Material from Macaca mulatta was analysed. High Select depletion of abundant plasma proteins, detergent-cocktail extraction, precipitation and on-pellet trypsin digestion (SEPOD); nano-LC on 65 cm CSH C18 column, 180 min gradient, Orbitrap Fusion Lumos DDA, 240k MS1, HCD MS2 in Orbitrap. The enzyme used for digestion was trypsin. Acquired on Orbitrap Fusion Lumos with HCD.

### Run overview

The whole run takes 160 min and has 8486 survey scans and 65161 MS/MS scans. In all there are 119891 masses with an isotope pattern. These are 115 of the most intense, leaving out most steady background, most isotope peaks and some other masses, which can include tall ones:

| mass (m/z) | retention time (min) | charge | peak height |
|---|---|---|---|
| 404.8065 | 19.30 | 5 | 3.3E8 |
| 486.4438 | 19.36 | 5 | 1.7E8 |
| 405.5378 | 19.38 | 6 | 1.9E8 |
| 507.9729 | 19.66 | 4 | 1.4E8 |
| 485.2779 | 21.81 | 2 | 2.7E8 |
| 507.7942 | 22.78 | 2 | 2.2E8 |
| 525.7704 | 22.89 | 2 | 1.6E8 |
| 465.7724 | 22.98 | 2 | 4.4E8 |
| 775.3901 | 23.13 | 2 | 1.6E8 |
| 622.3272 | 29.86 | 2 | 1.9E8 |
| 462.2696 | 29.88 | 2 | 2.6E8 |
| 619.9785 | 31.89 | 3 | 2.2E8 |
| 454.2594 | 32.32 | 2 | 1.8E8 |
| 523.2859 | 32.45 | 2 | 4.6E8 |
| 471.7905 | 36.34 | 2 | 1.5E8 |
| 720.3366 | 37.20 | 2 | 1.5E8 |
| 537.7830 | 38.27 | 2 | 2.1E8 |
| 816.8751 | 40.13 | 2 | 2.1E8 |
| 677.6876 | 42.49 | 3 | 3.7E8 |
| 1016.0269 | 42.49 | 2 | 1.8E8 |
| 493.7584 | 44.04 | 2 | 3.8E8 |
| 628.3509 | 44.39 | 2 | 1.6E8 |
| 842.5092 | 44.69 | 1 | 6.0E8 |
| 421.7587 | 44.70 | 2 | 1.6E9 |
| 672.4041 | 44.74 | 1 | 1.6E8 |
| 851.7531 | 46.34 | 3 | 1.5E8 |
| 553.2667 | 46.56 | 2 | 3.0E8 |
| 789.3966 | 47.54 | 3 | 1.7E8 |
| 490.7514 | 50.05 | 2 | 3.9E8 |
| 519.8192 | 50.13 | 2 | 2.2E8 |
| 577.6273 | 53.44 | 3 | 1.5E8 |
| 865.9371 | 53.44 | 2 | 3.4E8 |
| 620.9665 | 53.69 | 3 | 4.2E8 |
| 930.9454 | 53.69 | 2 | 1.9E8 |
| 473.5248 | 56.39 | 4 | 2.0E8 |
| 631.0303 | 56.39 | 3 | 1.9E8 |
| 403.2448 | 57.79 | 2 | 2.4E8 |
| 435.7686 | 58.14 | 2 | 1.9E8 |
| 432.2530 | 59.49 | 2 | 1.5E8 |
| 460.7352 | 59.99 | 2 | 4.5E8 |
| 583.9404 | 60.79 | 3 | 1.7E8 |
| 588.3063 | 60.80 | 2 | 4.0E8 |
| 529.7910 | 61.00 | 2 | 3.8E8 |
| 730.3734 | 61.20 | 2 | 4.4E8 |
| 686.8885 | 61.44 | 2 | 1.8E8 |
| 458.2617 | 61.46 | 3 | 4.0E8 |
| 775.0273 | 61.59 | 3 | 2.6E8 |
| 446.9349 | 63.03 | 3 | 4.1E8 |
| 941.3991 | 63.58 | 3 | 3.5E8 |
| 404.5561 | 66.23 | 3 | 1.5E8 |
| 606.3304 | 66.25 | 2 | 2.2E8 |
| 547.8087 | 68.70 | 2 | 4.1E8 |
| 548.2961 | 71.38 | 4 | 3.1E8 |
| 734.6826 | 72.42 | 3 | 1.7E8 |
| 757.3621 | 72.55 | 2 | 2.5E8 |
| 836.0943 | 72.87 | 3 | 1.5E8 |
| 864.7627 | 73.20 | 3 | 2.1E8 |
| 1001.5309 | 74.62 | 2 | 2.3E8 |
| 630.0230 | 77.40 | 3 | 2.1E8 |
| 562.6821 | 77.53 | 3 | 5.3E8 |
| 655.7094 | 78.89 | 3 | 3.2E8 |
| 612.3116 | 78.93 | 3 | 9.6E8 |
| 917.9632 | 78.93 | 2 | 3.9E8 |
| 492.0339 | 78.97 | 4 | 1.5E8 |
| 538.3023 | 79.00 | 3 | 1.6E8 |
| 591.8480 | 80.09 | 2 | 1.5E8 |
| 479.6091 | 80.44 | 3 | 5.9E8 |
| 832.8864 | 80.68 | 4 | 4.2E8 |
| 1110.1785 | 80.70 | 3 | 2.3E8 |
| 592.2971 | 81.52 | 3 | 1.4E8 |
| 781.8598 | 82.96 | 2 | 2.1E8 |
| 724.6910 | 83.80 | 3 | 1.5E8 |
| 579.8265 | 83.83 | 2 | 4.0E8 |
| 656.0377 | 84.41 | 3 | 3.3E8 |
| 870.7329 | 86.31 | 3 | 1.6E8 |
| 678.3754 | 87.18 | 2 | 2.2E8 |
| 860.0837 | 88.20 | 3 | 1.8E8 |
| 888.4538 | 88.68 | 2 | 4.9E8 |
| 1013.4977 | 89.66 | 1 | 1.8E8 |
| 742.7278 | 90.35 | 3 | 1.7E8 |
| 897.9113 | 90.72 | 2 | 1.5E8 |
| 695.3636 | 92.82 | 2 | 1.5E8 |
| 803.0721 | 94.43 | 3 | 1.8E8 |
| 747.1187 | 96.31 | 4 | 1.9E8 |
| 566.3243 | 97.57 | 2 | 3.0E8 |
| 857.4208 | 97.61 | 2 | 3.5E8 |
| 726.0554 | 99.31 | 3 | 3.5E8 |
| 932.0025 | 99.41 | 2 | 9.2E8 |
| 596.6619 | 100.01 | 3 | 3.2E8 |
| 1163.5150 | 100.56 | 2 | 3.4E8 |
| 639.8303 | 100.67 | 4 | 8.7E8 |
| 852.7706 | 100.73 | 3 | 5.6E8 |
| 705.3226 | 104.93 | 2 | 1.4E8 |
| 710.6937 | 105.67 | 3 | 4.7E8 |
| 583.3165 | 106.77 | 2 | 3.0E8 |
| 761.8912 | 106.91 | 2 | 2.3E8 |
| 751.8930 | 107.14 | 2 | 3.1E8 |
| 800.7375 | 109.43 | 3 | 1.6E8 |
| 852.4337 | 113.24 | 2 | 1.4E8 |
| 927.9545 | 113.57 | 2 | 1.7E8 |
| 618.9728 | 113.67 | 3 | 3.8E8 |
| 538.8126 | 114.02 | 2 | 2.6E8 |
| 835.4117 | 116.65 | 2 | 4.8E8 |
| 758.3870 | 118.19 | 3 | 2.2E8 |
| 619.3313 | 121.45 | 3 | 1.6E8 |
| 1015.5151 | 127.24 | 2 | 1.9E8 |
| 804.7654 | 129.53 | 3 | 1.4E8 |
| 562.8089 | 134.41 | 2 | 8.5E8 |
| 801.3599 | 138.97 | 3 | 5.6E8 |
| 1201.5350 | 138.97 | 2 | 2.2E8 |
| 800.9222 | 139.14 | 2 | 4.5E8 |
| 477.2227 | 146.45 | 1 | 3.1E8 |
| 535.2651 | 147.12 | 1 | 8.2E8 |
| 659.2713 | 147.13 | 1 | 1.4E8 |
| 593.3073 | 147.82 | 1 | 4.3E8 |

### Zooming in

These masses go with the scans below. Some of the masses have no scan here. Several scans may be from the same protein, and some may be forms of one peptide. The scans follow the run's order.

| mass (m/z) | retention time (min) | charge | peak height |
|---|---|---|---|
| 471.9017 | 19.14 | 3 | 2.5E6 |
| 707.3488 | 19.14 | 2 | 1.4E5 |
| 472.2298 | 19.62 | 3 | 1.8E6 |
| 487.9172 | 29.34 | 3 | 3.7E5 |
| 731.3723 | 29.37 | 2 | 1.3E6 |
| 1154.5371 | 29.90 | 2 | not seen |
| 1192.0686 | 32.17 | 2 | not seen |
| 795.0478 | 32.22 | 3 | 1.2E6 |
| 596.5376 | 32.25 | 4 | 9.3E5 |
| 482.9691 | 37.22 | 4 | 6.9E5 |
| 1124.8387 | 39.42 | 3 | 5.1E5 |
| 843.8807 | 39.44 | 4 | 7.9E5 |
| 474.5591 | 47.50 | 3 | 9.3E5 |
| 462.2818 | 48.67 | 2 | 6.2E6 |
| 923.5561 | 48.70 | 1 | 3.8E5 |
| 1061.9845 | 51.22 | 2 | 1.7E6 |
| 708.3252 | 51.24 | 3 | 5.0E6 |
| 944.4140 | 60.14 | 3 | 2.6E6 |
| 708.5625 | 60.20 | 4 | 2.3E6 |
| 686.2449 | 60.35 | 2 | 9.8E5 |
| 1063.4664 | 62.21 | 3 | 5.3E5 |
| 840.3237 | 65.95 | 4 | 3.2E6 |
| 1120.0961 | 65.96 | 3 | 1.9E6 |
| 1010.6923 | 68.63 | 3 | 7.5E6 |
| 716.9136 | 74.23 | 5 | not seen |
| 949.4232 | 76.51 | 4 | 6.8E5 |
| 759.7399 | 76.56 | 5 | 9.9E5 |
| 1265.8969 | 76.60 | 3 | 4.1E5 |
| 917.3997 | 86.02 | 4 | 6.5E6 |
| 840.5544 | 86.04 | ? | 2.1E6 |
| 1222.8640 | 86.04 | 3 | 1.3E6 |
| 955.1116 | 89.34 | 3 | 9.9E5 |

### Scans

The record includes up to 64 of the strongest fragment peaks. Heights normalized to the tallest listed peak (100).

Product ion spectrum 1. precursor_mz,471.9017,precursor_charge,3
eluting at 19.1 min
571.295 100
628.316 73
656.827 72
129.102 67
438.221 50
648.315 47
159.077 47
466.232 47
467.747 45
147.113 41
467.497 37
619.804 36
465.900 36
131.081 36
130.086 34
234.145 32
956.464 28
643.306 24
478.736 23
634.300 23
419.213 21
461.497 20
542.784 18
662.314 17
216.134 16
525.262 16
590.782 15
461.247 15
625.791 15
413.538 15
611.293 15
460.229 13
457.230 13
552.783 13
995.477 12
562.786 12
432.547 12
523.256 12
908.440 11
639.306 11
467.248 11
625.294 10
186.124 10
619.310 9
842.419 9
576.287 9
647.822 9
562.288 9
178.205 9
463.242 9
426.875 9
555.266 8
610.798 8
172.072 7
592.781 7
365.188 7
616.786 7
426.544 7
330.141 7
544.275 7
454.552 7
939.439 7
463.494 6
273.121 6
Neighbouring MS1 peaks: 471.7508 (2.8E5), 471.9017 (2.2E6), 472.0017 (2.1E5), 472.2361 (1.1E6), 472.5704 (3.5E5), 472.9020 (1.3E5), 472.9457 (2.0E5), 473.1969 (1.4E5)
Proposed peptides:
1) TGNGKNYRGTMSK (confidence 99%)
Source protein: Plasminogen (PLG, P12545)
Peak assignments: 571.295 y10²⁺ | 628.316 y11²⁺ | 656.827 y12²⁺ | 129.102 y1-H2O | 438.221 y12³⁺ | 648.315 y12-NH3²⁺ | 159.077 b2 | 466.232 y4 | 147.113 y1 | 619.804 y11-NH3²⁺ | 465.900 p-H2O³⁺ | 131.081 a2 | 130.086 y1-NH3 | 234.145 y2 | 956.464 y8 | 478.736 y8²⁺ | 634.300 b12²⁺ | 419.213 y11³⁺ | 542.784 y9²⁺ | 216.134 y2-H2O | 525.262 b10²⁺ | 590.782 b11²⁺ | 625.791 b12-NH3²⁺ | 562.786 y10-NH3²⁺ | 523.256 y5 | 625.294 b12-H2O²⁺ | 186.124 int. GK | 619.310 y11-H2O²⁺ | 842.419 y7 | 647.822 y12-H2O²⁺ | 562.288 y10-H2O²⁺ | 172.072 int. GN | 365.188 y3 | 330.141 b4 | 939.439 y8-NH3 | 273.121 b3

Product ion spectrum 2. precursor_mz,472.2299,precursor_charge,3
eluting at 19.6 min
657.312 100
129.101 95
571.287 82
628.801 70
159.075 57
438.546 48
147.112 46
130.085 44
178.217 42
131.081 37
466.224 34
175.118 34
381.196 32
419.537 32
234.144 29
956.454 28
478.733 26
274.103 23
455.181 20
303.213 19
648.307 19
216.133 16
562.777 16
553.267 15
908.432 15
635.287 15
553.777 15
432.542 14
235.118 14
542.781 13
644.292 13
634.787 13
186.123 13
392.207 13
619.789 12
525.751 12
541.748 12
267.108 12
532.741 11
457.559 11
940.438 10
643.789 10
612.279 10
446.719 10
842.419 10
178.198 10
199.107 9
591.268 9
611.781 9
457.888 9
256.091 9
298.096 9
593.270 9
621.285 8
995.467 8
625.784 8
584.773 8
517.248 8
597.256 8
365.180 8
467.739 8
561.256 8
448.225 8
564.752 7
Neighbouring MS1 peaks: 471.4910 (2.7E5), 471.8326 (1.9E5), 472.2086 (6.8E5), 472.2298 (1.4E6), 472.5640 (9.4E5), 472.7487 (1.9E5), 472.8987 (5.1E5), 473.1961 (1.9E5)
Compared with scan 1, this peptide measures about 0.98 Da heavier. Recurring here: scan 1's y2, y3, y4, y7, y8, y8²⁺, y9²⁺ and y10²⁺. Shifted by that mass, divided by the ion's charge: scan 1's b3 to 274.103, b10²⁺ to 525.751, b11²⁺ to 591.268, b12²⁺ to 634.787, y11²⁺ to 628.801.
Proposed peptides:
1) TGN[Deamidated]GKNYRGTMSK (confidence 99%)
Source protein: Plasminogen (PLG, P12545)
Peak assignments: 657.312 y12²⁺ | 129.101 y1-H2O | 571.287 y10²⁺ | 628.801 y11²⁺ | 159.075 b2 | 438.546 y12³⁺ | 147.112 y1 | 130.085 y1-NH3 | 131.081 a2 | 466.224 y4 | 381.196 y10³⁺ | 419.537 y11³⁺ | 234.144 y2 | 956.454 y8 | 478.733 y8²⁺ | 274.103 b3 | 648.307 y12-H2O²⁺ | 216.133 y2-H2O | 562.777 y10-NH3²⁺ | 635.287 b12²⁺ iso1 | 542.781 y9²⁺ | 634.787 b12²⁺ | 186.123 int. GK | 619.789 y11-H2O²⁺ | 525.751 b10²⁺ | 446.719 b8²⁺ | 842.419 y7 | 591.268 b11²⁺ | 256.091 b3-H2O | 625.784 b12-H2O²⁺ | 365.180 y3 | 448.225 y4-H2O

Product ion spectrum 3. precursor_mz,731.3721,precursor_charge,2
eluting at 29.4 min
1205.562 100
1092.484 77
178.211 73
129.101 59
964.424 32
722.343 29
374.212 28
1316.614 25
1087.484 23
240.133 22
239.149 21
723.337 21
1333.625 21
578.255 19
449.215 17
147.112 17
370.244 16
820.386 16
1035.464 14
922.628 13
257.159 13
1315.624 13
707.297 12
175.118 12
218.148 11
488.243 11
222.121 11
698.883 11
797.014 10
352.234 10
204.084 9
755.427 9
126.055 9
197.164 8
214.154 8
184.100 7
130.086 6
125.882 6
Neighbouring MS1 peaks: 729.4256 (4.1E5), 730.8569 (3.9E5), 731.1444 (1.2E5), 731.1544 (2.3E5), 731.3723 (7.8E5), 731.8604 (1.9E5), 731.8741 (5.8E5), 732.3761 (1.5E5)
Proposed peptides:
1) KQLGAGSIEEC[Carbamidomethyl]AAK (confidence 99%)
Source protein: Plasminogen (PLG, P12545)
Peak assignments: 1205.562 y12 | 1092.484 y11 | 129.101 y1-H2O | 964.424 y9 | 1316.614 y13-NH3 | 240.133 b2-NH3 | 239.149 b2-H2O | 1333.625 y13 | 578.255 y5 | 449.215 y4 | 147.112 y1 | 370.244 b3 | 820.386 y7 | 1035.464 y10 | 257.159 b2 | 1315.624 b13 | 707.297 y6 | 218.148 y2 | 352.234 b3-H2O | 755.427 b8 | 130.086 y1-NH3

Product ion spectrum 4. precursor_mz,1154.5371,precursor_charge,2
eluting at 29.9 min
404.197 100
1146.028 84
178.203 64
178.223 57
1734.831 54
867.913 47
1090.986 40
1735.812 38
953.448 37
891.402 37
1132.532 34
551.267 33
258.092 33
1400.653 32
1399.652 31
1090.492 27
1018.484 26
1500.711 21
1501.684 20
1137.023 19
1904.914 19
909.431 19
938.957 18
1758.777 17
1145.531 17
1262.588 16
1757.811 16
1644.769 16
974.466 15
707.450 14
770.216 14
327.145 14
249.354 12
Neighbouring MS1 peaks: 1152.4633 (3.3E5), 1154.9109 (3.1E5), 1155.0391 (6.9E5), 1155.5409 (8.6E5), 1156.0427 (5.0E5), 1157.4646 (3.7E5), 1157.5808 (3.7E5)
Proposed peptides:
1) WSAQTPHTHNRTPENFPC[Carbamidomethyl]K (confidence 90%)
Source protein: Plasminogen (PLG, P12545)
Peak assignments: 404.197 y3 | 1146.028 p-NH3²⁺ | 1734.831 y14 | 867.913 y14²⁺ | 891.402 y7 | 551.267 y4 | 258.092 int. PC[Carbamidomethyl] | 1400.653 b12-NH3 | 1399.652 y11 | 1500.711 y12 | 1904.914 b16 | 909.431 b8 | 1145.531 p-H2O²⁺ | 1262.588 y10 | 1757.811 b15 | 327.145 b3-H2O

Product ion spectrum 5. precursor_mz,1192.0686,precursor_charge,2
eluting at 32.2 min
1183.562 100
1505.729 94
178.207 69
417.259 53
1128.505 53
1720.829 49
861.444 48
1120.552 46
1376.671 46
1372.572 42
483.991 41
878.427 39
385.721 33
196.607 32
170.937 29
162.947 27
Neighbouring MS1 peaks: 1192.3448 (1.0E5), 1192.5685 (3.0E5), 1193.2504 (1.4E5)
Proposed peptides:
1) SFQYHSKEQQC[Carbamidomethyl]VIMAENRK (confidence 90%)
Source protein: Plasminogen (PLG, P12545)
Peak assignments: 1183.562 p-NH3²⁺ | 1505.729 y12 | 417.259 y3 | 1720.829 y14 | 861.444 y7 | 1120.552 y9 | 1376.671 y11 | 878.427 b7

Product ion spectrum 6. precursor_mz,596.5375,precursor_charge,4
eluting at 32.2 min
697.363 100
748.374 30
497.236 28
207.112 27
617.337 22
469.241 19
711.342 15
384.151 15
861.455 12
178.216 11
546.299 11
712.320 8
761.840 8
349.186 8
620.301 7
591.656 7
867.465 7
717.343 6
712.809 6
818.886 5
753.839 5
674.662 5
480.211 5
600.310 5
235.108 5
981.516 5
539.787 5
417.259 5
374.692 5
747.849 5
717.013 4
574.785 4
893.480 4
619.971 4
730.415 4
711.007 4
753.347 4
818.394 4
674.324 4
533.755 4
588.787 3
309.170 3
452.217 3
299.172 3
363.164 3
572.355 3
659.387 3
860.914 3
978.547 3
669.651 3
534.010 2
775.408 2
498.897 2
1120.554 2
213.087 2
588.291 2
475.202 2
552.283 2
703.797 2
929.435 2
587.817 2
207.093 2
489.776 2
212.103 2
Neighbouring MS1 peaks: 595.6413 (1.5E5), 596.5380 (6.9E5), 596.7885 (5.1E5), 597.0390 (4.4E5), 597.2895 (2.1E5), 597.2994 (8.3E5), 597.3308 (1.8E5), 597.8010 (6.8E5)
Same neutral mass as scan 5, in a different charge state and at about the same time. Recurring here: that scan's y3, y7 and y9.
Proposed peptides:
1) SFQYHSKEQQC[Carbamidomethyl]VIMAENRK (confidence 99%)
Source protein: Plasminogen (PLG, P12545)
Peak assignments: 748.374 y6 | 207.112 a2 | 617.337 y5 | 861.455 y7 | 546.299 y4 | 761.840 b12²⁺ | 620.301 y15³⁺ iso1 | 717.343 y17³⁺ iso1 | 674.662 y16³⁺ iso1 | 600.310 y5-NH3 | 235.108 b2 | 417.259 y3 | 374.692 y6²⁺ | 717.013 y17³⁺ | 619.971 y15³⁺ | 818.394 b13²⁺ | 674.324 y16³⁺ | 309.170 y5²⁺ | 363.164 b3 | 860.914 y14²⁺ | 1120.554 y9 | 475.202 b11³⁺ | 703.797 b11-NH3²⁺
Probably mixed in: DPNGLPPEAQR, 2+, precursor 597.30. Ions: 213.087 b2 | 384.151 b4 | 497.236 b5 | 697.363 y6 | 867.465 y8

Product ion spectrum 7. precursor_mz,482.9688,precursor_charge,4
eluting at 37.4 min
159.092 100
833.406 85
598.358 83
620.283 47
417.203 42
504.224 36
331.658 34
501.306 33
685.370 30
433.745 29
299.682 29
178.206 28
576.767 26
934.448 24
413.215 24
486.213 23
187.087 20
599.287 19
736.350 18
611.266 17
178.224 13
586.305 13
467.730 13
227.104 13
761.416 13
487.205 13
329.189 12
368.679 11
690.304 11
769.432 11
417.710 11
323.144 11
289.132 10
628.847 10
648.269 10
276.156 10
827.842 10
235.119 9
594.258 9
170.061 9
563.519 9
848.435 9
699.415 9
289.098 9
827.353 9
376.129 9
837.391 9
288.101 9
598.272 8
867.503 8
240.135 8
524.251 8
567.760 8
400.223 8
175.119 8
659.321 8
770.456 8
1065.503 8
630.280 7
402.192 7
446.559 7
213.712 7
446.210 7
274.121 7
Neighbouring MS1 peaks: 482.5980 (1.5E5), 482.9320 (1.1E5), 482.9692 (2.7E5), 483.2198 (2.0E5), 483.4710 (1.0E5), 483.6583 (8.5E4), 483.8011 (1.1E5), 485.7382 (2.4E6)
Proposed peptides:
1) KC[Carbamidomethyl]QSWSSMTPHWHEK (confidence 99%)
Source protein: Plasminogen (PLG, P12545)
Peak assignments: 159.092 imm. W | 833.406 y6 | 620.283 y10²⁺ | 417.203 y6²⁺ | 504.224 b4 | 576.767 y9²⁺ | 934.448 y7 | 413.215 y3 | 486.213 b4-H2O | 599.287 y4 | 736.350 y5 | 467.730 y7²⁺ | 368.679 y5²⁺ | 690.304 b5 | 289.132 b2 | 276.156 y2 | 235.119 int. PH | 289.098 int. C[Carbamidomethyl]Q | 827.353 b13²⁺ | 376.129 int. C[Carbamidomethyl]QS | 524.251 y8-H2O²⁺ | 567.760 y9-H2O²⁺ | 1065.503 y8 | 274.121 int. SW
Probably mixed in: GDKVWVYPPEKK, 3+, precursor 482.60. Ions: 501.306 y4 | 598.358 y5 | 685.370 b6 | 761.416 y6 | 848.435 b7

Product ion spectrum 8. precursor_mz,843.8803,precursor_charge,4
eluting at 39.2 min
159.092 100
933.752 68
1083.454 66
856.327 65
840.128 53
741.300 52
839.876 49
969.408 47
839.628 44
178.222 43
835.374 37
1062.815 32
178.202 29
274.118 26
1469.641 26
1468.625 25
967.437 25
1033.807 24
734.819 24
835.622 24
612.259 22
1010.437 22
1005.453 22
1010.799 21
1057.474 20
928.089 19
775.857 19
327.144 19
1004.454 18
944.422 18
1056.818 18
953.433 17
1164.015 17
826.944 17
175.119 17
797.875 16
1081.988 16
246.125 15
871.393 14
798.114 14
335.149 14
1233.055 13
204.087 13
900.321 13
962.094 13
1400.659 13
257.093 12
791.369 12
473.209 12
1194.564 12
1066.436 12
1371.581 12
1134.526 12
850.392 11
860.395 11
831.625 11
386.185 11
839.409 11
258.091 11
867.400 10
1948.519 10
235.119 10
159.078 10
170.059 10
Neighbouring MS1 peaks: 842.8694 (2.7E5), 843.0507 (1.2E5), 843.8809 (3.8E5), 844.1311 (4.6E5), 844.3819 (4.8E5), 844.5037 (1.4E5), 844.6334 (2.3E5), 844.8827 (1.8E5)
Proposed peptides:
1) WSAQTPHTHNRTPENFPC[Carbamidomethyl]KNLDENYC[Carbamidomethyl]R (confidence 99%)
Source protein: Plasminogen (PLG, P12545)
Peak assignments: 159.092 imm. W | 933.752 y22³⁺ | 1083.454 y8 | 856.327 y6 | 840.128 p-NH3⁴⁺ iso2 | 741.300 y5 | 839.876 p-NH3⁴⁺ iso1 | 969.408 y7 | 839.628 p-NH3⁴⁺ | 1062.815 y26³⁺ | 274.118 b2 | 1468.625 y11 | 967.437 y23³⁺ | 1033.807 y25³⁺ | 734.819 y11²⁺ | 612.259 y4 | 327.144 b3-H2O | 944.422 b16-NH3²⁺ | 1164.015 y18²⁺ | 175.119 y1 | 246.125 a2 | 335.149 y2 | 1400.659 b12-NH3 | 473.209 b4 | 1066.436 y8-NH3 | 1371.581 y10 | 386.185 int. PC[Carbamidomethyl]K | 258.091 int. PC[Carbamidomethyl] | 235.119 int. PH | 159.078 int. SA

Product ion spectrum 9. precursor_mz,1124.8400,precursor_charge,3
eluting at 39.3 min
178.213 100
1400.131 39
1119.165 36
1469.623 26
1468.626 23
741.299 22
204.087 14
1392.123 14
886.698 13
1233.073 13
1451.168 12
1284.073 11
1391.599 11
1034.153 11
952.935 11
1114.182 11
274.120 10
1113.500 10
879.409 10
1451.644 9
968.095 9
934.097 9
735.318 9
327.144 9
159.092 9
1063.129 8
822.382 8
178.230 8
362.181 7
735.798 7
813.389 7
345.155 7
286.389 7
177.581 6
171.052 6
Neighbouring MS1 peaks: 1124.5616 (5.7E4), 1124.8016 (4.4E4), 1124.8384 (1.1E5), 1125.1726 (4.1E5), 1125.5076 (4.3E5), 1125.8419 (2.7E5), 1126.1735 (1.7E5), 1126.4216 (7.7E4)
Same neutral mass as scan 8, in a different charge state and at about the same time. Recurring here: scan 8's b2, y5 and y11.
Proposed peptides:
1) WSAQTPHTHNRTPENFPC[Carbamidomethyl]KNLDENYC[Carbamidomethyl]R (confidence 90%)
Source protein: Plasminogen (PLG, P12545)
Peak assignments: 1400.131 y22²⁺ | 1119.165 p-NH3³⁺ | 1469.623 y11 iso1 | 1468.626 y11 | 741.299 y5 | 1391.599 y22-NH3²⁺ | 952.935 b16²⁺ | 274.120 b2 | 879.409 b15²⁺ | 327.144 b3-H2O | 159.092 imm. W | 822.382 b14²⁺ | 813.389 b14-H2O²⁺ | 345.155 b3

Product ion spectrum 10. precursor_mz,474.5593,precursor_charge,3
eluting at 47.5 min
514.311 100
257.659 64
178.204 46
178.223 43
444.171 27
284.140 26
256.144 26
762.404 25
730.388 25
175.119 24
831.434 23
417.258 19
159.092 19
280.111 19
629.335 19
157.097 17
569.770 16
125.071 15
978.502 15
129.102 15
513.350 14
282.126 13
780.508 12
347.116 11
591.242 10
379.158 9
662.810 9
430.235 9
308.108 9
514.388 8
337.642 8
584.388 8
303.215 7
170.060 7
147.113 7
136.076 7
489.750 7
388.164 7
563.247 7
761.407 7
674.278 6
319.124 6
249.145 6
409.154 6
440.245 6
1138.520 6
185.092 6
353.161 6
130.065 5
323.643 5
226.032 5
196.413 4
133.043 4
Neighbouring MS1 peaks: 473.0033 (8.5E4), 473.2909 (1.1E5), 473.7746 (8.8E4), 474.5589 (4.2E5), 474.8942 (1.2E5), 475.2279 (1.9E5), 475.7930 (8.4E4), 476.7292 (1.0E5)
Proposed peptides:
1) PWC[Carbamidomethyl]FTTDPNKR (confidence 99%)
Source protein: Plasminogen (PLG, P12545)
Peak assignments: 514.311 y4 | 257.659 y4²⁺ | 444.171 b3 | 284.140 b2 | 256.144 a2 | 730.388 y6 | 175.119 y1 | 831.434 y7 | 417.258 y3 | 159.092 imm. W | 280.111 int. C[Carbamidomethyl]F-CO | 629.335 y5 | 569.770 y9²⁺ | 978.502 y8 | 347.116 int. WC[Carbamidomethyl] | 591.242 b4 | 662.810 y10²⁺ | 308.108 int. C[Carbamidomethyl]F | 303.215 y2 | 489.750 y8²⁺ | 563.247 a4 | 674.278 b5-H2O | 319.124 int. WC[Carbamidomethyl]-CO | 249.145 y4-NH3²⁺ | 409.154 int. C[Carbamidomethyl]FT | 133.043 imm. C(cam)

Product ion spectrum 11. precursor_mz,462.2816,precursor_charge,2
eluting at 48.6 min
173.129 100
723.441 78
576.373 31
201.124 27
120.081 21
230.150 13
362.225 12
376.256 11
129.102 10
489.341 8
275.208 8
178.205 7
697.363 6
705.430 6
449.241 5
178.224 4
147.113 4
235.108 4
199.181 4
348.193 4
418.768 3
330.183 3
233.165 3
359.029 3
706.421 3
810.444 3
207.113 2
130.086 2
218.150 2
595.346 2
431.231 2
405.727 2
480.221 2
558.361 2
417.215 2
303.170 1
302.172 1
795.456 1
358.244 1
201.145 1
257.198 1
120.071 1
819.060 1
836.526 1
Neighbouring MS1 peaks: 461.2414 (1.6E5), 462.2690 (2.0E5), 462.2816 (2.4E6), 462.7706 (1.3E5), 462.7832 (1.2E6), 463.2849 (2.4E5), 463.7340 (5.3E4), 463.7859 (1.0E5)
Proposed peptides:
1) SLFSITKK (confidence 99%)
Source protein: Plasminogen (PLG, P12545)
Peak assignments: 173.129 a2 | 723.441 y6 | 576.373 y5 | 201.124 b2 | 120.081 imm. F | 230.150 int. TK | 362.225 y6²⁺ | 376.256 y3 | 129.102 y1-H2O | 489.341 y4 | 275.208 y2 | 705.430 y6-H2O | 449.241 int. FSIT | 147.113 y1 | 235.108 int. FS | 348.193 b3 | 418.768 y7²⁺ | 330.183 b3-H2O | 706.421 y6-NH3 | 207.113 int. FS-CO | 130.086 y1-NH3 | 558.361 y5-H2O | 417.215 b4-H2O | 302.172 int. SIT | 358.244 y3-H2O | 257.198 y2-H2O | 836.526 y7

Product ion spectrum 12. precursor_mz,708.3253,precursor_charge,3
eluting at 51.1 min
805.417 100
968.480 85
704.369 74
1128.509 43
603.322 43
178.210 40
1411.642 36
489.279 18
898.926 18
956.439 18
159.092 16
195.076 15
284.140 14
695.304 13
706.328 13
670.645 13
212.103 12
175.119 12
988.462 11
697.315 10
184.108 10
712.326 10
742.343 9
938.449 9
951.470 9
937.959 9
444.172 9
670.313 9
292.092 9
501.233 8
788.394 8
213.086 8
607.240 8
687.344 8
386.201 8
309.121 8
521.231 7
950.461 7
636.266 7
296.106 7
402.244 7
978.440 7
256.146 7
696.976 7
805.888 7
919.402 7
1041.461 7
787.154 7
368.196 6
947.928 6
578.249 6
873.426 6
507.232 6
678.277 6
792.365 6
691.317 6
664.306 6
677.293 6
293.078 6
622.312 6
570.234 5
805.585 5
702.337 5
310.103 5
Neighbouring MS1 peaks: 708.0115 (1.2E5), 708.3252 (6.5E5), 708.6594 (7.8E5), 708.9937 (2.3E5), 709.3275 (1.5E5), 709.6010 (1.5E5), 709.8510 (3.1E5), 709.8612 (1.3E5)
Proposed peptides:
1) NPDGEKAPWC[Carbamidomethyl]YTTNSQVR (confidence 99%)
Source protein: Plasminogen (PLG, P12545)
Peak assignments: 805.417 y7 | 968.480 y8 | 704.369 y6 | 1128.509 y9 | 603.322 y5 | 1411.642 y11 | 489.279 y4 | 898.926 y15²⁺ | 956.439 y16²⁺ | 159.092 imm. W | 195.076 b2-NH3 | 284.140 int. PW | 695.304 b7-NH3 | 706.328 y11²⁺ | 670.645 y17³⁺ iso1 | 212.103 b2 | 175.119 y1 | 697.315 y11-H2O²⁺ | 184.108 a2 | 712.326 b7 | 444.172 int. PWC[Carbamidomethyl] | 670.313 y17³⁺ | 788.394 y7-NH3 | 213.086 int. PD | 687.344 y6-NH3 | 386.201 int. GEKA | 309.121 b3-H2O | 950.461 y8-H2O | 402.244 y3 | 978.440 b9-NH3 | 256.146 int. PW-CO | 805.888 y13²⁺ | 947.928 y16-NH3²⁺ | 578.249 b10²⁺ | 310.103 b3-NH3

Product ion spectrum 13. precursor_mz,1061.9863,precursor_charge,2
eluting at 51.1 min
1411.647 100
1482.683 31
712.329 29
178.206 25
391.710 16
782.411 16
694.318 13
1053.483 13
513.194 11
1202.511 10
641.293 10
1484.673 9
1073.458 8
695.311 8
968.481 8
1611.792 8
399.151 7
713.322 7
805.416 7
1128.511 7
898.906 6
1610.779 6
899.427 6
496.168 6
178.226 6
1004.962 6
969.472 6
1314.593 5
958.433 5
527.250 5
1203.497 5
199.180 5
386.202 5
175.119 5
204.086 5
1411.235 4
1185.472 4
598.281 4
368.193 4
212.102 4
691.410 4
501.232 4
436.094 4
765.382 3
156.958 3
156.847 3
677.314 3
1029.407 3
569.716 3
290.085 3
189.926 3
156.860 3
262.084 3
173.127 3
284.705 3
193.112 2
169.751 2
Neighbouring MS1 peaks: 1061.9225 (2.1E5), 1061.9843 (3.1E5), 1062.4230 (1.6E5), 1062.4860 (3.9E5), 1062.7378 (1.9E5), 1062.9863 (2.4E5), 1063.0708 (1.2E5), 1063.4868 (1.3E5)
The same neutral mass as scan 12, in a different charge state and at about the same time. The peaks in common include that scan's b2, b7, y1, y7, y8, y9 and y11.
Proposed peptides:
1) NPDGEKAPWC[Carbamidomethyl]YTTNSQVR (confidence 99%)
Source protein: Plasminogen (PLG, P12545)
Peak assignments: 1411.647 y11 | 1482.683 y12 | 712.329 b7 | 694.318 b7-H2O | 1053.483 p-NH3²⁺ | 513.194 b5 | 641.293 b6 | 968.481 y8 | 1611.792 y13 iso1 | 399.151 int. PDGE | 805.416 y7 | 1128.511 y9 | 1610.779 y13 | 496.168 b5-NH3 | 1004.962 y17²⁺ | 1314.593 y10 | 527.250 int. PDGEK | 386.202 int. GEKA | 175.119 y1 | 598.281 int. PDGEKA | 212.102 b2

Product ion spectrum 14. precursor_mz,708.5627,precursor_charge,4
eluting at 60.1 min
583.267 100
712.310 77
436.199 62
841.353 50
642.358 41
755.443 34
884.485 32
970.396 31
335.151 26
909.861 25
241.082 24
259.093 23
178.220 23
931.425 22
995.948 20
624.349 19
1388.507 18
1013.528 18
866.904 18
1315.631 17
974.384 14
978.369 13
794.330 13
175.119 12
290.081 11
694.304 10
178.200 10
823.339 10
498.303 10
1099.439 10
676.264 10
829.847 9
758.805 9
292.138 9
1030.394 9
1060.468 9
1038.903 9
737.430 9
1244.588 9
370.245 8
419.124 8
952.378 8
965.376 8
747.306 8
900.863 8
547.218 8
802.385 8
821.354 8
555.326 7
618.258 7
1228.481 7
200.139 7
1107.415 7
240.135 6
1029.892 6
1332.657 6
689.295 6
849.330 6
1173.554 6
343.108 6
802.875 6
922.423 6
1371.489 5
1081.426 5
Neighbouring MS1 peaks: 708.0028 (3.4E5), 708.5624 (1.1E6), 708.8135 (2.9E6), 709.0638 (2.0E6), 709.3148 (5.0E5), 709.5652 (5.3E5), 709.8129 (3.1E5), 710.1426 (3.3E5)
Against scan 3, the neutral mass is about 1369.49 Da heavier. Shared peaks include that scan's b3, b8 and b13.
Proposed peptides:
1) KQLGAGSIEEC[Carbamidomethyl]AAKC[Carbamidomethyl]EEEEEFTC[Carbamidomethyl]R (confidence 99%)
Source protein: Plasminogen (PLG, P12545)
Peak assignments: 583.267 y4 | 712.310 y5 | 436.199 y3 | 841.353 y6 | 642.358 b7 | 755.443 b8 | 884.485 b9 | 970.396 y7 | 335.151 y2 | 909.861 y14²⁺ | 241.082 int. EE-H2O | 259.093 int. EE | 931.425 b17²⁺ | 995.948 b18²⁺ | 624.349 b7-H2O | 1388.507 y10 | 1013.528 b10 | 866.904 b16²⁺ | 1315.631 b13 | 974.384 y15²⁺ | 794.330 y12²⁺ | 175.119 y1 | 290.081 int. EC[Carbamidomethyl] | 694.304 y5-H2O | 823.339 y6-H2O | 498.303 b5 | 1099.439 y8 | 829.847 y13²⁺ | 758.805 y11²⁺ | 292.138 y4²⁺ | 1030.394 y16-NH3²⁺ | 1060.468 b19²⁺ | 1038.903 y16²⁺ | 737.430 b8-H2O | 1244.588 b12 | 370.245 b3 | 419.124 int. EEC[Carbamidomethyl] | 952.378 y7-H2O | 965.376 y15-H2O²⁺ | 900.863 y14-H2O²⁺ | 547.218 int. KC[Carbamidomethyl]EE | 802.385 b15²⁺ | 555.326 b6 | 1228.481 y9 | 200.139 int. AK | 240.135 b2-NH3 | 1029.892 y16-H2O²⁺ | 1173.554 b11 | 922.423 b17-H2O²⁺ | 1371.489 y10-NH3 | 1081.426 y8-H2O

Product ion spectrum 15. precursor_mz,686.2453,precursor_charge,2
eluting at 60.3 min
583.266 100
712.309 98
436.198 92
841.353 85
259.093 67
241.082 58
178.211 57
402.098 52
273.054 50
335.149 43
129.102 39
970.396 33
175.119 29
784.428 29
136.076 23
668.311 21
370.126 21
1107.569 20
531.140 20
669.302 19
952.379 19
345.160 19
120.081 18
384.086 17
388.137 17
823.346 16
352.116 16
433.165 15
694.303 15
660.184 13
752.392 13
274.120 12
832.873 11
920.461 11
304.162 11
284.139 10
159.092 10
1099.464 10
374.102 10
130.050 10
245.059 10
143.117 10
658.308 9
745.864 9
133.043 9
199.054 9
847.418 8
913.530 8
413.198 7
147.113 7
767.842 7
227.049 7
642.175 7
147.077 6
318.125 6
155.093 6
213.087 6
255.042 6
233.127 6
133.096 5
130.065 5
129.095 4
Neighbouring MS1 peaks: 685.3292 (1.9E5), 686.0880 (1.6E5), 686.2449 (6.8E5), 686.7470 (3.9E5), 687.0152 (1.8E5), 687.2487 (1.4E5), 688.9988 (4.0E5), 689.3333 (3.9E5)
Against scan 14, this peptide measures about 1459.75 Da lighter. The peaks in common include scan 14's y1, y2, y3, y4, y5, y6 and y7.
Proposed peptides:
1) C[Pyro-carbamidomethyl]EEEEEFTC[Carbamidomethyl]R (confidence 75%)
Source protein: Plasminogen (PLG, P12545), if the peptide is right
Peak assignments: 583.266 y4 | 712.309 y5 | 436.198 y3 | 841.353 y6 | 259.093 int. EE | 241.082 int. EE-H2O | 402.098 b3 | 273.054 b2 | 335.149 y2 | 970.396 y7 | 175.119 y1 | 370.126 int. EEE-H2O | 531.140 b4 | 952.379 y7-H2O | 120.081 imm. F | 384.086 b3-H2O | 388.137 int. EEE | 823.346 y6-H2O | 694.303 y5-H2O | 660.184 b5 | 374.102 a3 | 245.059 a2 | 133.043 imm. C(cam) | 642.175 b5-H2O | 318.125 y2-NH3 | 255.042 b2-H2O

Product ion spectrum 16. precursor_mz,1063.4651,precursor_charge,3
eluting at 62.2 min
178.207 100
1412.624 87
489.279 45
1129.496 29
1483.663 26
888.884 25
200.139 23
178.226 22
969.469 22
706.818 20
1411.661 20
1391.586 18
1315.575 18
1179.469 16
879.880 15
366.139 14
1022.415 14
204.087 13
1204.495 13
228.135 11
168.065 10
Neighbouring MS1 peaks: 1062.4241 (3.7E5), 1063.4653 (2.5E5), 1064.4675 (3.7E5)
Proposed peptides:
1) NLDENYC[Carbamidomethyl]RNPDGEKAPWC[Carbamidomethyl]YTTN[Deamidated]SQVR (confidence 90%)
Source protein: Plasminogen (PLG, P12545)
Peak assignments: 1412.624 y11 | 489.279 y4 | 1129.496 y9 | 1483.663 y12 | 888.884 b15²⁺ | 200.139 a2 | 969.469 y8 | 706.818 y11²⁺ | 1315.575 y10 | 879.880 b15-H2O²⁺ | 228.135 b2

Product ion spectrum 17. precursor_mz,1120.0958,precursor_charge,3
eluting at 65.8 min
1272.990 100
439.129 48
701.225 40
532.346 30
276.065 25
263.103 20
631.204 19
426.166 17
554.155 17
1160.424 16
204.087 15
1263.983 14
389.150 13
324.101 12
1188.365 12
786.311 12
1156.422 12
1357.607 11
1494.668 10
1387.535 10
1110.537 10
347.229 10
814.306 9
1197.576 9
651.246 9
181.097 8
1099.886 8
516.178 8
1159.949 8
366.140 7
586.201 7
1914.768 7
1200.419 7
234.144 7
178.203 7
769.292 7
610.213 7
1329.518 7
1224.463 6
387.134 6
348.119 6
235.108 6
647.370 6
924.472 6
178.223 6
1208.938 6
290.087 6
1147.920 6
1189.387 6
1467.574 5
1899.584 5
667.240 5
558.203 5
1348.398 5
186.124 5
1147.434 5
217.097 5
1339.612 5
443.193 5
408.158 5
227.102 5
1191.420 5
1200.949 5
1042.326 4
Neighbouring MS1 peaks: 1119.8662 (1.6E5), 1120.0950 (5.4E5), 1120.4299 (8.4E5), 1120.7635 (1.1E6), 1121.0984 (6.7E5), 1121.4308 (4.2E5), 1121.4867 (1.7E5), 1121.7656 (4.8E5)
Proposed peptides:
1) FDYC[Carbamidomethyl]DIPEC[Carbamidomethyl]EDEC[Carbamidomethyl]MHC[Carbamidomethyl]SGENYDGKISK (confidence 99%)
Source protein: Plasminogen (PLG, P12545)
Peak assignments: 1272.990 y21²⁺ | 439.129 int. DYC[Carbamidomethyl] | 701.225 b5 | 532.346 y5 | 276.065 int. C[Carbamidomethyl]D | 263.103 b2 | 631.204 int. PEC[Carbamidomethyl]ED | 426.166 b3 | 554.155 int. DYC[Carbamidomethyl]D | 1263.983 y21-H2O²⁺ | 389.150 int. C[Carbamidomethyl]DI | 324.101 int. YC[Carbamidomethyl] | 786.311 a6 | 1357.607 y12 | 1494.668 y13 | 1110.537 y10 | 347.229 y3 | 814.306 b6 | 1197.576 y11 | 516.178 int. PEC[Carbamidomethyl]E | 1159.949 y19²⁺ | 586.201 b4 | 1914.768 y16 | 1200.419 b9 | 234.144 y2 | 1329.518 y22²⁺ | 1224.463 y20²⁺ | 387.134 int. PEC[Carbamidomethyl] | 235.108 a2 | 647.370 y6 | 924.472 y8 | 558.203 a4 | 186.124 int. GK | 1339.612 y12-H2O | 408.158 b3-H2O | 227.102 int. PE

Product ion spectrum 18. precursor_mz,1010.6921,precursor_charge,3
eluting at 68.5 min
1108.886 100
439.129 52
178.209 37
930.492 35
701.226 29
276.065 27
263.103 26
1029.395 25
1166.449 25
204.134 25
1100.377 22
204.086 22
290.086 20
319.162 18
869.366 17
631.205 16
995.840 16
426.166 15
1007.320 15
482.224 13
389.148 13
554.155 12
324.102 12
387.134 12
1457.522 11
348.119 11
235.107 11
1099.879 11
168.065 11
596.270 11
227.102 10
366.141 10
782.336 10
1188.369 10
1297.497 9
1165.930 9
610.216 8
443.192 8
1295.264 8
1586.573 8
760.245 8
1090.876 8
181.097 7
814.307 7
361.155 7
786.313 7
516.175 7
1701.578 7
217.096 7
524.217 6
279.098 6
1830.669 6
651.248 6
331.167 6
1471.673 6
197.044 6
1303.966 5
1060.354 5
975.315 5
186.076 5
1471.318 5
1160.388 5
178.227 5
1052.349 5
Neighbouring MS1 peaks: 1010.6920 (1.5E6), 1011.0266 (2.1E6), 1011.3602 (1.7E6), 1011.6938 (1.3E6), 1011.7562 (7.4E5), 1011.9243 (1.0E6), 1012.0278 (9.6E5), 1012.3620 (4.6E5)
Against scan 17, this peptide measures about 328.21 Da lighter. Shared peaks include scan 17's b2, b3, b5 and b6. Shifted by that mass: scan 17's y5 to 204.134 (y2 here), y6 to 319.162 (y3 here), y8 to 596.270 (y5 here), y10 to 782.336 (y7 here), y11 to 869.366 (y8 here).
Proposed peptides:
1) FDYC[Carbamidomethyl]DIPEC[Carbamidomethyl]EDEC[Carbamidomethyl]MHC[Carbamidomethyl]SGENYDGK (confidence 99%)
Source protein: Plasminogen (PLG, P12545)
Peak assignments: 1108.886 y18²⁺ | 439.129 int. DYC[Carbamidomethyl] | 701.226 b5 | 276.065 int. C[Carbamidomethyl]D | 263.103 b2 | 1029.395 y9 | 1166.449 y10 | 204.134 y2 | 1100.377 y18-NH3²⁺ | 319.162 y3 | 869.366 y8 | 631.205 int. PEC[Carbamidomethyl]ED | 995.840 y16²⁺ | 426.166 b3 | 482.224 y4 | 389.148 int. C[Carbamidomethyl]DI | 554.155 int. DYC[Carbamidomethyl]D | 324.102 int. YC[Carbamidomethyl] | 387.134 int. PEC[Carbamidomethyl] | 1457.522 y12 | 235.107 a2 | 1099.879 y18-H2O²⁺ | 596.270 y5 | 227.102 int. PE | 782.336 y7 | 1297.497 y11 | 1586.573 y13 | 760.245 int. PEC[Carbamidomethyl]EDE | 814.307 b6 | 786.313 a6 | 516.175 int. PEC[Carbamidomethyl]E | 1701.578 y14 | 279.098 int. DY | 1060.354 y17²⁺

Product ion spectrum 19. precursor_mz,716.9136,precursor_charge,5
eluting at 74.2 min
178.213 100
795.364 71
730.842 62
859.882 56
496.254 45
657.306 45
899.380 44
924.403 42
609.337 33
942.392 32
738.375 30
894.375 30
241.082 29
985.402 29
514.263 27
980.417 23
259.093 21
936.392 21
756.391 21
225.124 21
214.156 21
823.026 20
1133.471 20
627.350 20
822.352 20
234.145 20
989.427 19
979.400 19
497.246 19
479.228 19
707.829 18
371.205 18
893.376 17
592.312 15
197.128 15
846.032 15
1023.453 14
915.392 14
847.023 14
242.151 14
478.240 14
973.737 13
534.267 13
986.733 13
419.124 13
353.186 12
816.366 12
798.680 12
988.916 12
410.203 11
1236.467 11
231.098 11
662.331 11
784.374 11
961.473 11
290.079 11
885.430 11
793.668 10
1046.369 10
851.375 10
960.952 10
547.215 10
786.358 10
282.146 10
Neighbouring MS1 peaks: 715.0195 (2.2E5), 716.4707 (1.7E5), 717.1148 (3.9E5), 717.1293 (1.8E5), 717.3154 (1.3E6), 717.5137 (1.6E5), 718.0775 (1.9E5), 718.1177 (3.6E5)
Proposed peptides:
1) QLGAGSIEEC[Carbamidomethyl]AAKC[Carbamidomethyl]EEEEEFTC[Carbamidomethyl]RSFQYHSK (confidence 99%)
Source protein: Plasminogen (PLG, P12545)
Peak assignments: 795.364 y12²⁺ | 730.842 y11²⁺ | 859.882 y13²⁺ | 496.254 b6-H2O | 657.306 y10²⁺ | 899.380 y21³⁺ | 924.403 y14²⁺ | 609.337 b7-H2O | 942.392 y22³⁺ | 738.375 b8-H2O | 241.082 int. EE-H2O | 985.402 y23³⁺ | 514.263 b6 | 980.417 y15-NH3²⁺ | 259.093 int. EE | 756.391 b8 | 225.124 b2-NH3 | 214.156 a2 | 1133.471 y17²⁺ | 627.350 b7 | 822.352 y19³⁺ | 234.145 y2 | 371.205 y3 | 846.032 y20³⁺ | 915.392 y14-H2O²⁺ | 242.151 b2 | 973.737 b25³⁺ | 534.267 y4 | 419.124 int. EEC[Carbamidomethyl] | 353.186 b4-NH3 | 798.680 y18³⁺ | 988.916 y15²⁺ | 410.203 b5-NH3 | 231.098 int. EE-CO | 662.331 y5 | 290.079 int. EC[Carbamidomethyl] | 885.430 b9 | 851.375 y13-NH3²⁺ | 547.215 int. KC[Carbamidomethyl]EE | 786.358 y12-H2O²⁺ | 282.146 b3-NH3

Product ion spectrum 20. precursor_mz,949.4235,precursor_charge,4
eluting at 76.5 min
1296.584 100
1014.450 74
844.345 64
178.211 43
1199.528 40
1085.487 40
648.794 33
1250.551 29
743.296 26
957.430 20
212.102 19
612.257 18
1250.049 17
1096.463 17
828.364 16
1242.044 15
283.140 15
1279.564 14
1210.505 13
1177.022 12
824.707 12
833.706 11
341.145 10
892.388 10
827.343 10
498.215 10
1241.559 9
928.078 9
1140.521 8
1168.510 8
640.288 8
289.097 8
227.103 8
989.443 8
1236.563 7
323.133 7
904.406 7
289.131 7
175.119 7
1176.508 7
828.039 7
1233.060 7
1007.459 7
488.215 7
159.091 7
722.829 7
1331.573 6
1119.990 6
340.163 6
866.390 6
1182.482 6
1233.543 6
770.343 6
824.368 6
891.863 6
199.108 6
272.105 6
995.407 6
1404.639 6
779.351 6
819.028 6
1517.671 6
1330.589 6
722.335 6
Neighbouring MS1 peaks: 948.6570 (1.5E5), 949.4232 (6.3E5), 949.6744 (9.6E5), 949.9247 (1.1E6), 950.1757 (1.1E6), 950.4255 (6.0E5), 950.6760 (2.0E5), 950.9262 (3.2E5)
Proposed peptides:
1) KC[Carbamidomethyl]QSWSSMTPHWHEKTPENFPNAGLTMNYC[Carbamidomethyl]R (confidence 99%)
Source protein: Plasminogen (PLG, P12545)
Peak assignments: 1296.584 y11 | 1014.450 y8 | 844.345 y6 | 1199.528 y10 | 1085.487 y9 | 648.794 y11²⁺ | 1250.551 b20²⁺ iso1 | 743.296 y5 | 957.430 y7 | 212.102 int. PN | 612.257 y4 | 1250.049 b20²⁺ | 1096.463 b9 | 283.140 int. PNA | 1279.564 y11-NH3 | 833.706 b20³⁺ | 341.145 int. PEN | 892.388 y15²⁺ | 498.215 y3 | 640.288 y11-NH3²⁺ | 289.097 int. C[Carbamidomethyl]Q | 227.103 int. PE | 323.133 int. PEN-H2O | 289.131 b2 | 175.119 y1 | 1176.508 b19²⁺ | 1233.060 y20²⁺ | 488.215 int. PENF | 159.091 imm. W | 340.163 int. PNAG | 770.343 y13-H2O²⁺ | 199.108 int. TP | 272.105 b2-NH3 | 995.407 b8 | 779.351 y13²⁺ | 1517.671 b26-H2O²⁺ | 722.335 y12²⁺

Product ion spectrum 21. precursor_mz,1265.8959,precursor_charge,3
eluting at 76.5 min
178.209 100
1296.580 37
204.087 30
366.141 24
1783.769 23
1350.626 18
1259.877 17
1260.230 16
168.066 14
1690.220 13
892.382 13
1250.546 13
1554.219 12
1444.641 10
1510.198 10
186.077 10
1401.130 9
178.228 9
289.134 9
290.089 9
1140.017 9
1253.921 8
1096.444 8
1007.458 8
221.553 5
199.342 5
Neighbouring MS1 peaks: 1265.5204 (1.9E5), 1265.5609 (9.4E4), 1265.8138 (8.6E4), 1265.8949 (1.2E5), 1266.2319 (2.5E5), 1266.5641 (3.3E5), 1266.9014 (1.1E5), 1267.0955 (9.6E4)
Proposed peptides:
1) KC[Carbamidomethyl]QSWSSMTPHWHEKTPENFPNAGLTMNYC[Carbamidomethyl]R at M+1 (confidence 60%)
Source protein: Plasminogen (PLG, P12545), if the peptide is right
Peak assignments: 1296.580 y11 | 1783.769 y15 | 1259.877 p-NH3³⁺ | 892.382 y15²⁺ | 289.134 b2 | 1140.017 y19²⁺ | 1096.444 b9

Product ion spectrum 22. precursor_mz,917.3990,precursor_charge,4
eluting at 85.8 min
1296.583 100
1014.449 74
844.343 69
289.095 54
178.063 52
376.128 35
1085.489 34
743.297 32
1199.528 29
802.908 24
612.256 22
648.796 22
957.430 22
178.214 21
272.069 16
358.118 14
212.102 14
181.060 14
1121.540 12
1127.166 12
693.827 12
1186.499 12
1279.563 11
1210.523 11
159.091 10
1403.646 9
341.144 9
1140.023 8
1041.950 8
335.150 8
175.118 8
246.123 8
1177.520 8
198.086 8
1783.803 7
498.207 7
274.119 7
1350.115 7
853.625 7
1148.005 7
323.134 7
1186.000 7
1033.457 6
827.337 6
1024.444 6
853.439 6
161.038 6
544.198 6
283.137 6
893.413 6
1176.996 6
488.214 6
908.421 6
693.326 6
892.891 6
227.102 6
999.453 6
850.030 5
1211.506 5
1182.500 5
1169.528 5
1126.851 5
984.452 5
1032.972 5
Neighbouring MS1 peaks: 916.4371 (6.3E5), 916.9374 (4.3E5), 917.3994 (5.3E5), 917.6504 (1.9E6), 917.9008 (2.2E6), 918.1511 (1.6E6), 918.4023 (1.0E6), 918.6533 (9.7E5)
Relative to scan 20, the neutral mass is about 128.10 Da lighter. The peaks in common include scan 20's y5, y6, y7, y8, y9, y10, y11 and y11²⁺. Moved by the same mass, divided by the ion's charge: scan 20's b20²⁺ to 1186.000 (b19²⁺ here).
Proposed peptides:
1) C[Carbamidomethyl]QSWSSMTPHWHEKTPENFPNAGLTMNYC[Carbamidomethyl]R (confidence 99%)
Source protein: Plasminogen (PLG, P12545)
Peak assignments: 1296.583 y11 | 1014.449 y8 | 844.343 y6 | 289.095 b2 | 376.128 b3 | 1085.489 y9 | 743.297 y5 | 1199.528 y10 | 612.256 y4 | 648.796 y11²⁺ | 957.430 y7 | 272.069 b2-NH3 | 358.118 b3-H2O | 212.102 int. PN | 1186.499 b19²⁺ iso1 | 1279.563 y11-NH3 | 159.091 imm. W | 341.144 int. PEN | 1140.023 y19²⁺ | 335.150 y2 | 175.118 y1 | 246.123 int. SW-CO | 1783.803 y15 | 498.207 y3 | 274.119 int. SW | 1350.115 y22²⁺ | 323.134 int. PEN-H2O | 1186.000 b19²⁺ | 544.198 b4-H2O | 283.137 int. PNA | 1176.996 b19-H2O²⁺ | 488.214 int. PENF | 227.102 int. PE | 1182.500 y10-NH3 | 1169.528 y29³⁺

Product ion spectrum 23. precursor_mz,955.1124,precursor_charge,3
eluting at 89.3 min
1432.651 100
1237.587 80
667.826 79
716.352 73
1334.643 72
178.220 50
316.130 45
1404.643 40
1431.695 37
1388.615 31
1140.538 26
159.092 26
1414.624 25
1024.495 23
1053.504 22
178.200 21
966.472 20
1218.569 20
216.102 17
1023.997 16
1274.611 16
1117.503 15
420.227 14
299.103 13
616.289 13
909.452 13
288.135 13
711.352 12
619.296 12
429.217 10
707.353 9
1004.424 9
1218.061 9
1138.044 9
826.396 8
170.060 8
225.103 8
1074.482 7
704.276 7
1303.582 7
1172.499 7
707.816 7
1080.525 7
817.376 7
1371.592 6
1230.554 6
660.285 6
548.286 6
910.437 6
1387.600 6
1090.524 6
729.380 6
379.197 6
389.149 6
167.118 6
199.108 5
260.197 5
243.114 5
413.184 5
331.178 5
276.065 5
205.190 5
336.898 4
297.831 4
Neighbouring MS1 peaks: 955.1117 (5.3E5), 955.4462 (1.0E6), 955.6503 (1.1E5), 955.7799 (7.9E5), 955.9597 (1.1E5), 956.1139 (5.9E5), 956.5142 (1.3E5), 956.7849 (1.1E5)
Proposed peptides:
1) WELC[Carbamidomethyl]DIPRC[Carbamidomethyl]TTPPPSSGPTYQC[Carbamidomethyl]LK (confidence 99%)
Source protein: Plasminogen (PLG, P12545)
Peak assignments: 1432.651 b11 | 1237.587 y11 | 667.826 y12²⁺ | 716.352 y13²⁺ | 1334.643 y12 | 316.130 b2 | 1404.643 a11 | 1431.695 y13 | 1140.538 y10 | 159.092 imm. W | 1414.624 b11-H2O | 1024.495 y18²⁺ iso1 | 1053.504 y9 | 966.472 y8 | 1218.569 y21²⁺ iso1 | 1023.997 y18²⁺ | 1274.611 y22²⁺ | 420.227 y3 | 616.289 int. PRC[Carbamidomethyl]TT | 909.452 y7 | 288.135 a2 | 711.352 y5 | 619.296 y11²⁺ | 429.217 b3 | 707.353 y13-H2O²⁺ | 1218.061 y21²⁺ | 1138.044 y20²⁺ | 704.276 b5 | 707.816 b11-H2O²⁺ | 1080.525 y19²⁺ | 1230.554 b9 | 548.286 y4 | 379.197 int. PPPS | 389.149 int. LC[Carbamidomethyl]D | 199.108 int. TP | 260.197 y2 | 276.065 int. C[Carbamidomethyl]D

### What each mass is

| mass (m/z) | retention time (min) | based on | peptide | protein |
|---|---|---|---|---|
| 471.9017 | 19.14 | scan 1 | TGNGKNYRGTMSK | PLG |
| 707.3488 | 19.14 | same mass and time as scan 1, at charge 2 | TGNGKNYRGTMSK | PLG |
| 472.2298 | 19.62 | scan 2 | TGN[Deamidated]GKNYRGTMSK | PLG |
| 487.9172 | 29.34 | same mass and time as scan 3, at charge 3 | KQLGAGSIEEC[Carbamidomethyl]AAK | PLG |
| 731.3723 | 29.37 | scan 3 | KQLGAGSIEEC[Carbamidomethyl]AAK | PLG |
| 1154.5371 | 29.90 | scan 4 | WSAQTPHTHNRTPENFPC[Carbamidomethyl]K | PLG |
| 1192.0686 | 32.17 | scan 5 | SFQYHSKEQQC[Carbamidomethyl]VIMAENRK | PLG |
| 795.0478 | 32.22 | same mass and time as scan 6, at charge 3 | SFQYHSKEQQC[Carbamidomethyl]VIMAENRK | PLG |
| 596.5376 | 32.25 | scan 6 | SFQYHSKEQQC[Carbamidomethyl]VIMAENRK | PLG |
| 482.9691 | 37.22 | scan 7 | KC[Carbamidomethyl]QSWSSMTPHWHEK | PLG |
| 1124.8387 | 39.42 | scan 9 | WSAQTPHTHNRTPENFPC[Carbamidomethyl]KNLDENYC[Carbamidomethyl]R | PLG |
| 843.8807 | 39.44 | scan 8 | WSAQTPHTHNRTPENFPC[Carbamidomethyl]KNLDENYC[Carbamidomethyl]R | PLG |
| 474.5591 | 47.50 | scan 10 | PWC[Carbamidomethyl]FTTDPNKR | PLG |
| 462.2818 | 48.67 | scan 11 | SLFSITKK | PLG |
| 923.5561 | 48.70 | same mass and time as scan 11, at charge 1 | SLFSITKK | PLG |
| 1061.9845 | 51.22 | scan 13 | NPDGEKAPWC[Carbamidomethyl]YTTNSQVR | PLG |
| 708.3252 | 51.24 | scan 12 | NPDGEKAPWC[Carbamidomethyl]YTTNSQVR | PLG |
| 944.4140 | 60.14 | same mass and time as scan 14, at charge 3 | KQLGAGSIEEC[Carbamidomethyl]AAKC[Carbamidomethyl]EEEEEFTC[Carbamidomethyl]R | PLG |
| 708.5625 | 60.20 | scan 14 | KQLGAGSIEEC[Carbamidomethyl]AAKC[Carbamidomethyl]EEEEEFTC[Carbamidomethyl]R | PLG |
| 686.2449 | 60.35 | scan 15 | C[Pyro-carbamidomethyl]EEEEEFTC[Carbamidomethyl]R (uncertain) | PLG, if the peptide is right |
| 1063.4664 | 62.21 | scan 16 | NLDENYC[Carbamidomethyl]RNPDGEKAPWC[Carbamidomethyl]YTTN[Deamidated]SQVR | PLG |
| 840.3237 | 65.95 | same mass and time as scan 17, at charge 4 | FDYC[Carbamidomethyl]DIPEC[Carbamidomethyl]EDEC[Carbamidomethyl]MHC[Carbamidomethyl]SGENYDGKISK | PLG |
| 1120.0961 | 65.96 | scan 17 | FDYC[Carbamidomethyl]DIPEC[Carbamidomethyl]EDEC[Carbamidomethyl]MHC[Carbamidomethyl]SGENYDGKISK | PLG |
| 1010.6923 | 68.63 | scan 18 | FDYC[Carbamidomethyl]DIPEC[Carbamidomethyl]EDEC[Carbamidomethyl]MHC[Carbamidomethyl]SGENYDGK | PLG |
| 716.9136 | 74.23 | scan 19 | QLGAGSIEEC[Carbamidomethyl]AAKC[Carbamidomethyl]EEEEEFTC[Carbamidomethyl]RSFQYHSK | PLG |
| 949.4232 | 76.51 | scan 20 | KC[Carbamidomethyl]QSWSSMTPHWHEKTPENFPNAGLTMNYC[Carbamidomethyl]R | PLG |
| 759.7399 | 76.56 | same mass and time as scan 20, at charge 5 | KC[Carbamidomethyl]QSWSSMTPHWHEKTPENFPNAGLTMNYC[Carbamidomethyl]R | PLG |
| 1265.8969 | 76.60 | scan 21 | KC[Carbamidomethyl]QSWSSMTPHWHEKTPENFPNAGLTMNYC[Carbamidomethyl]R at M+1 (uncertain) | PLG, if the peptide is right |
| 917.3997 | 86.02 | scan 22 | C[Carbamidomethyl]QSWSSMTPHWHEKTPENFPNAGLTMNYC[Carbamidomethyl]R | PLG |
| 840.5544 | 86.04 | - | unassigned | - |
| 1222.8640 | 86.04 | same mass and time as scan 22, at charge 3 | C[Carbamidomethyl]QSWSSMTPHWHEKTPENFPNAGLTMNYC[Carbamidomethyl]R | PLG |
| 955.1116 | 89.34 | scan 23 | WELC[Carbamidomethyl]DIPRC[Carbamidomethyl]TTPPPSSGPTYQC[Carbamidomethyl]LK | PLG |

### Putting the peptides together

- Scans 1, 2, 3, 4, 5, 6, 7, 8, 9, 10, 11, 12, 13, 14, 16, 17, 18, 19, 20, 22 and 23: 17 peptides of Plasminogen (PLG, P12545). These scans cover residues 32-81, 105-117, 173-199, 243-277, 299-343 and 397-427 of its 810 residues. Scans 15 and 21 may belong here too.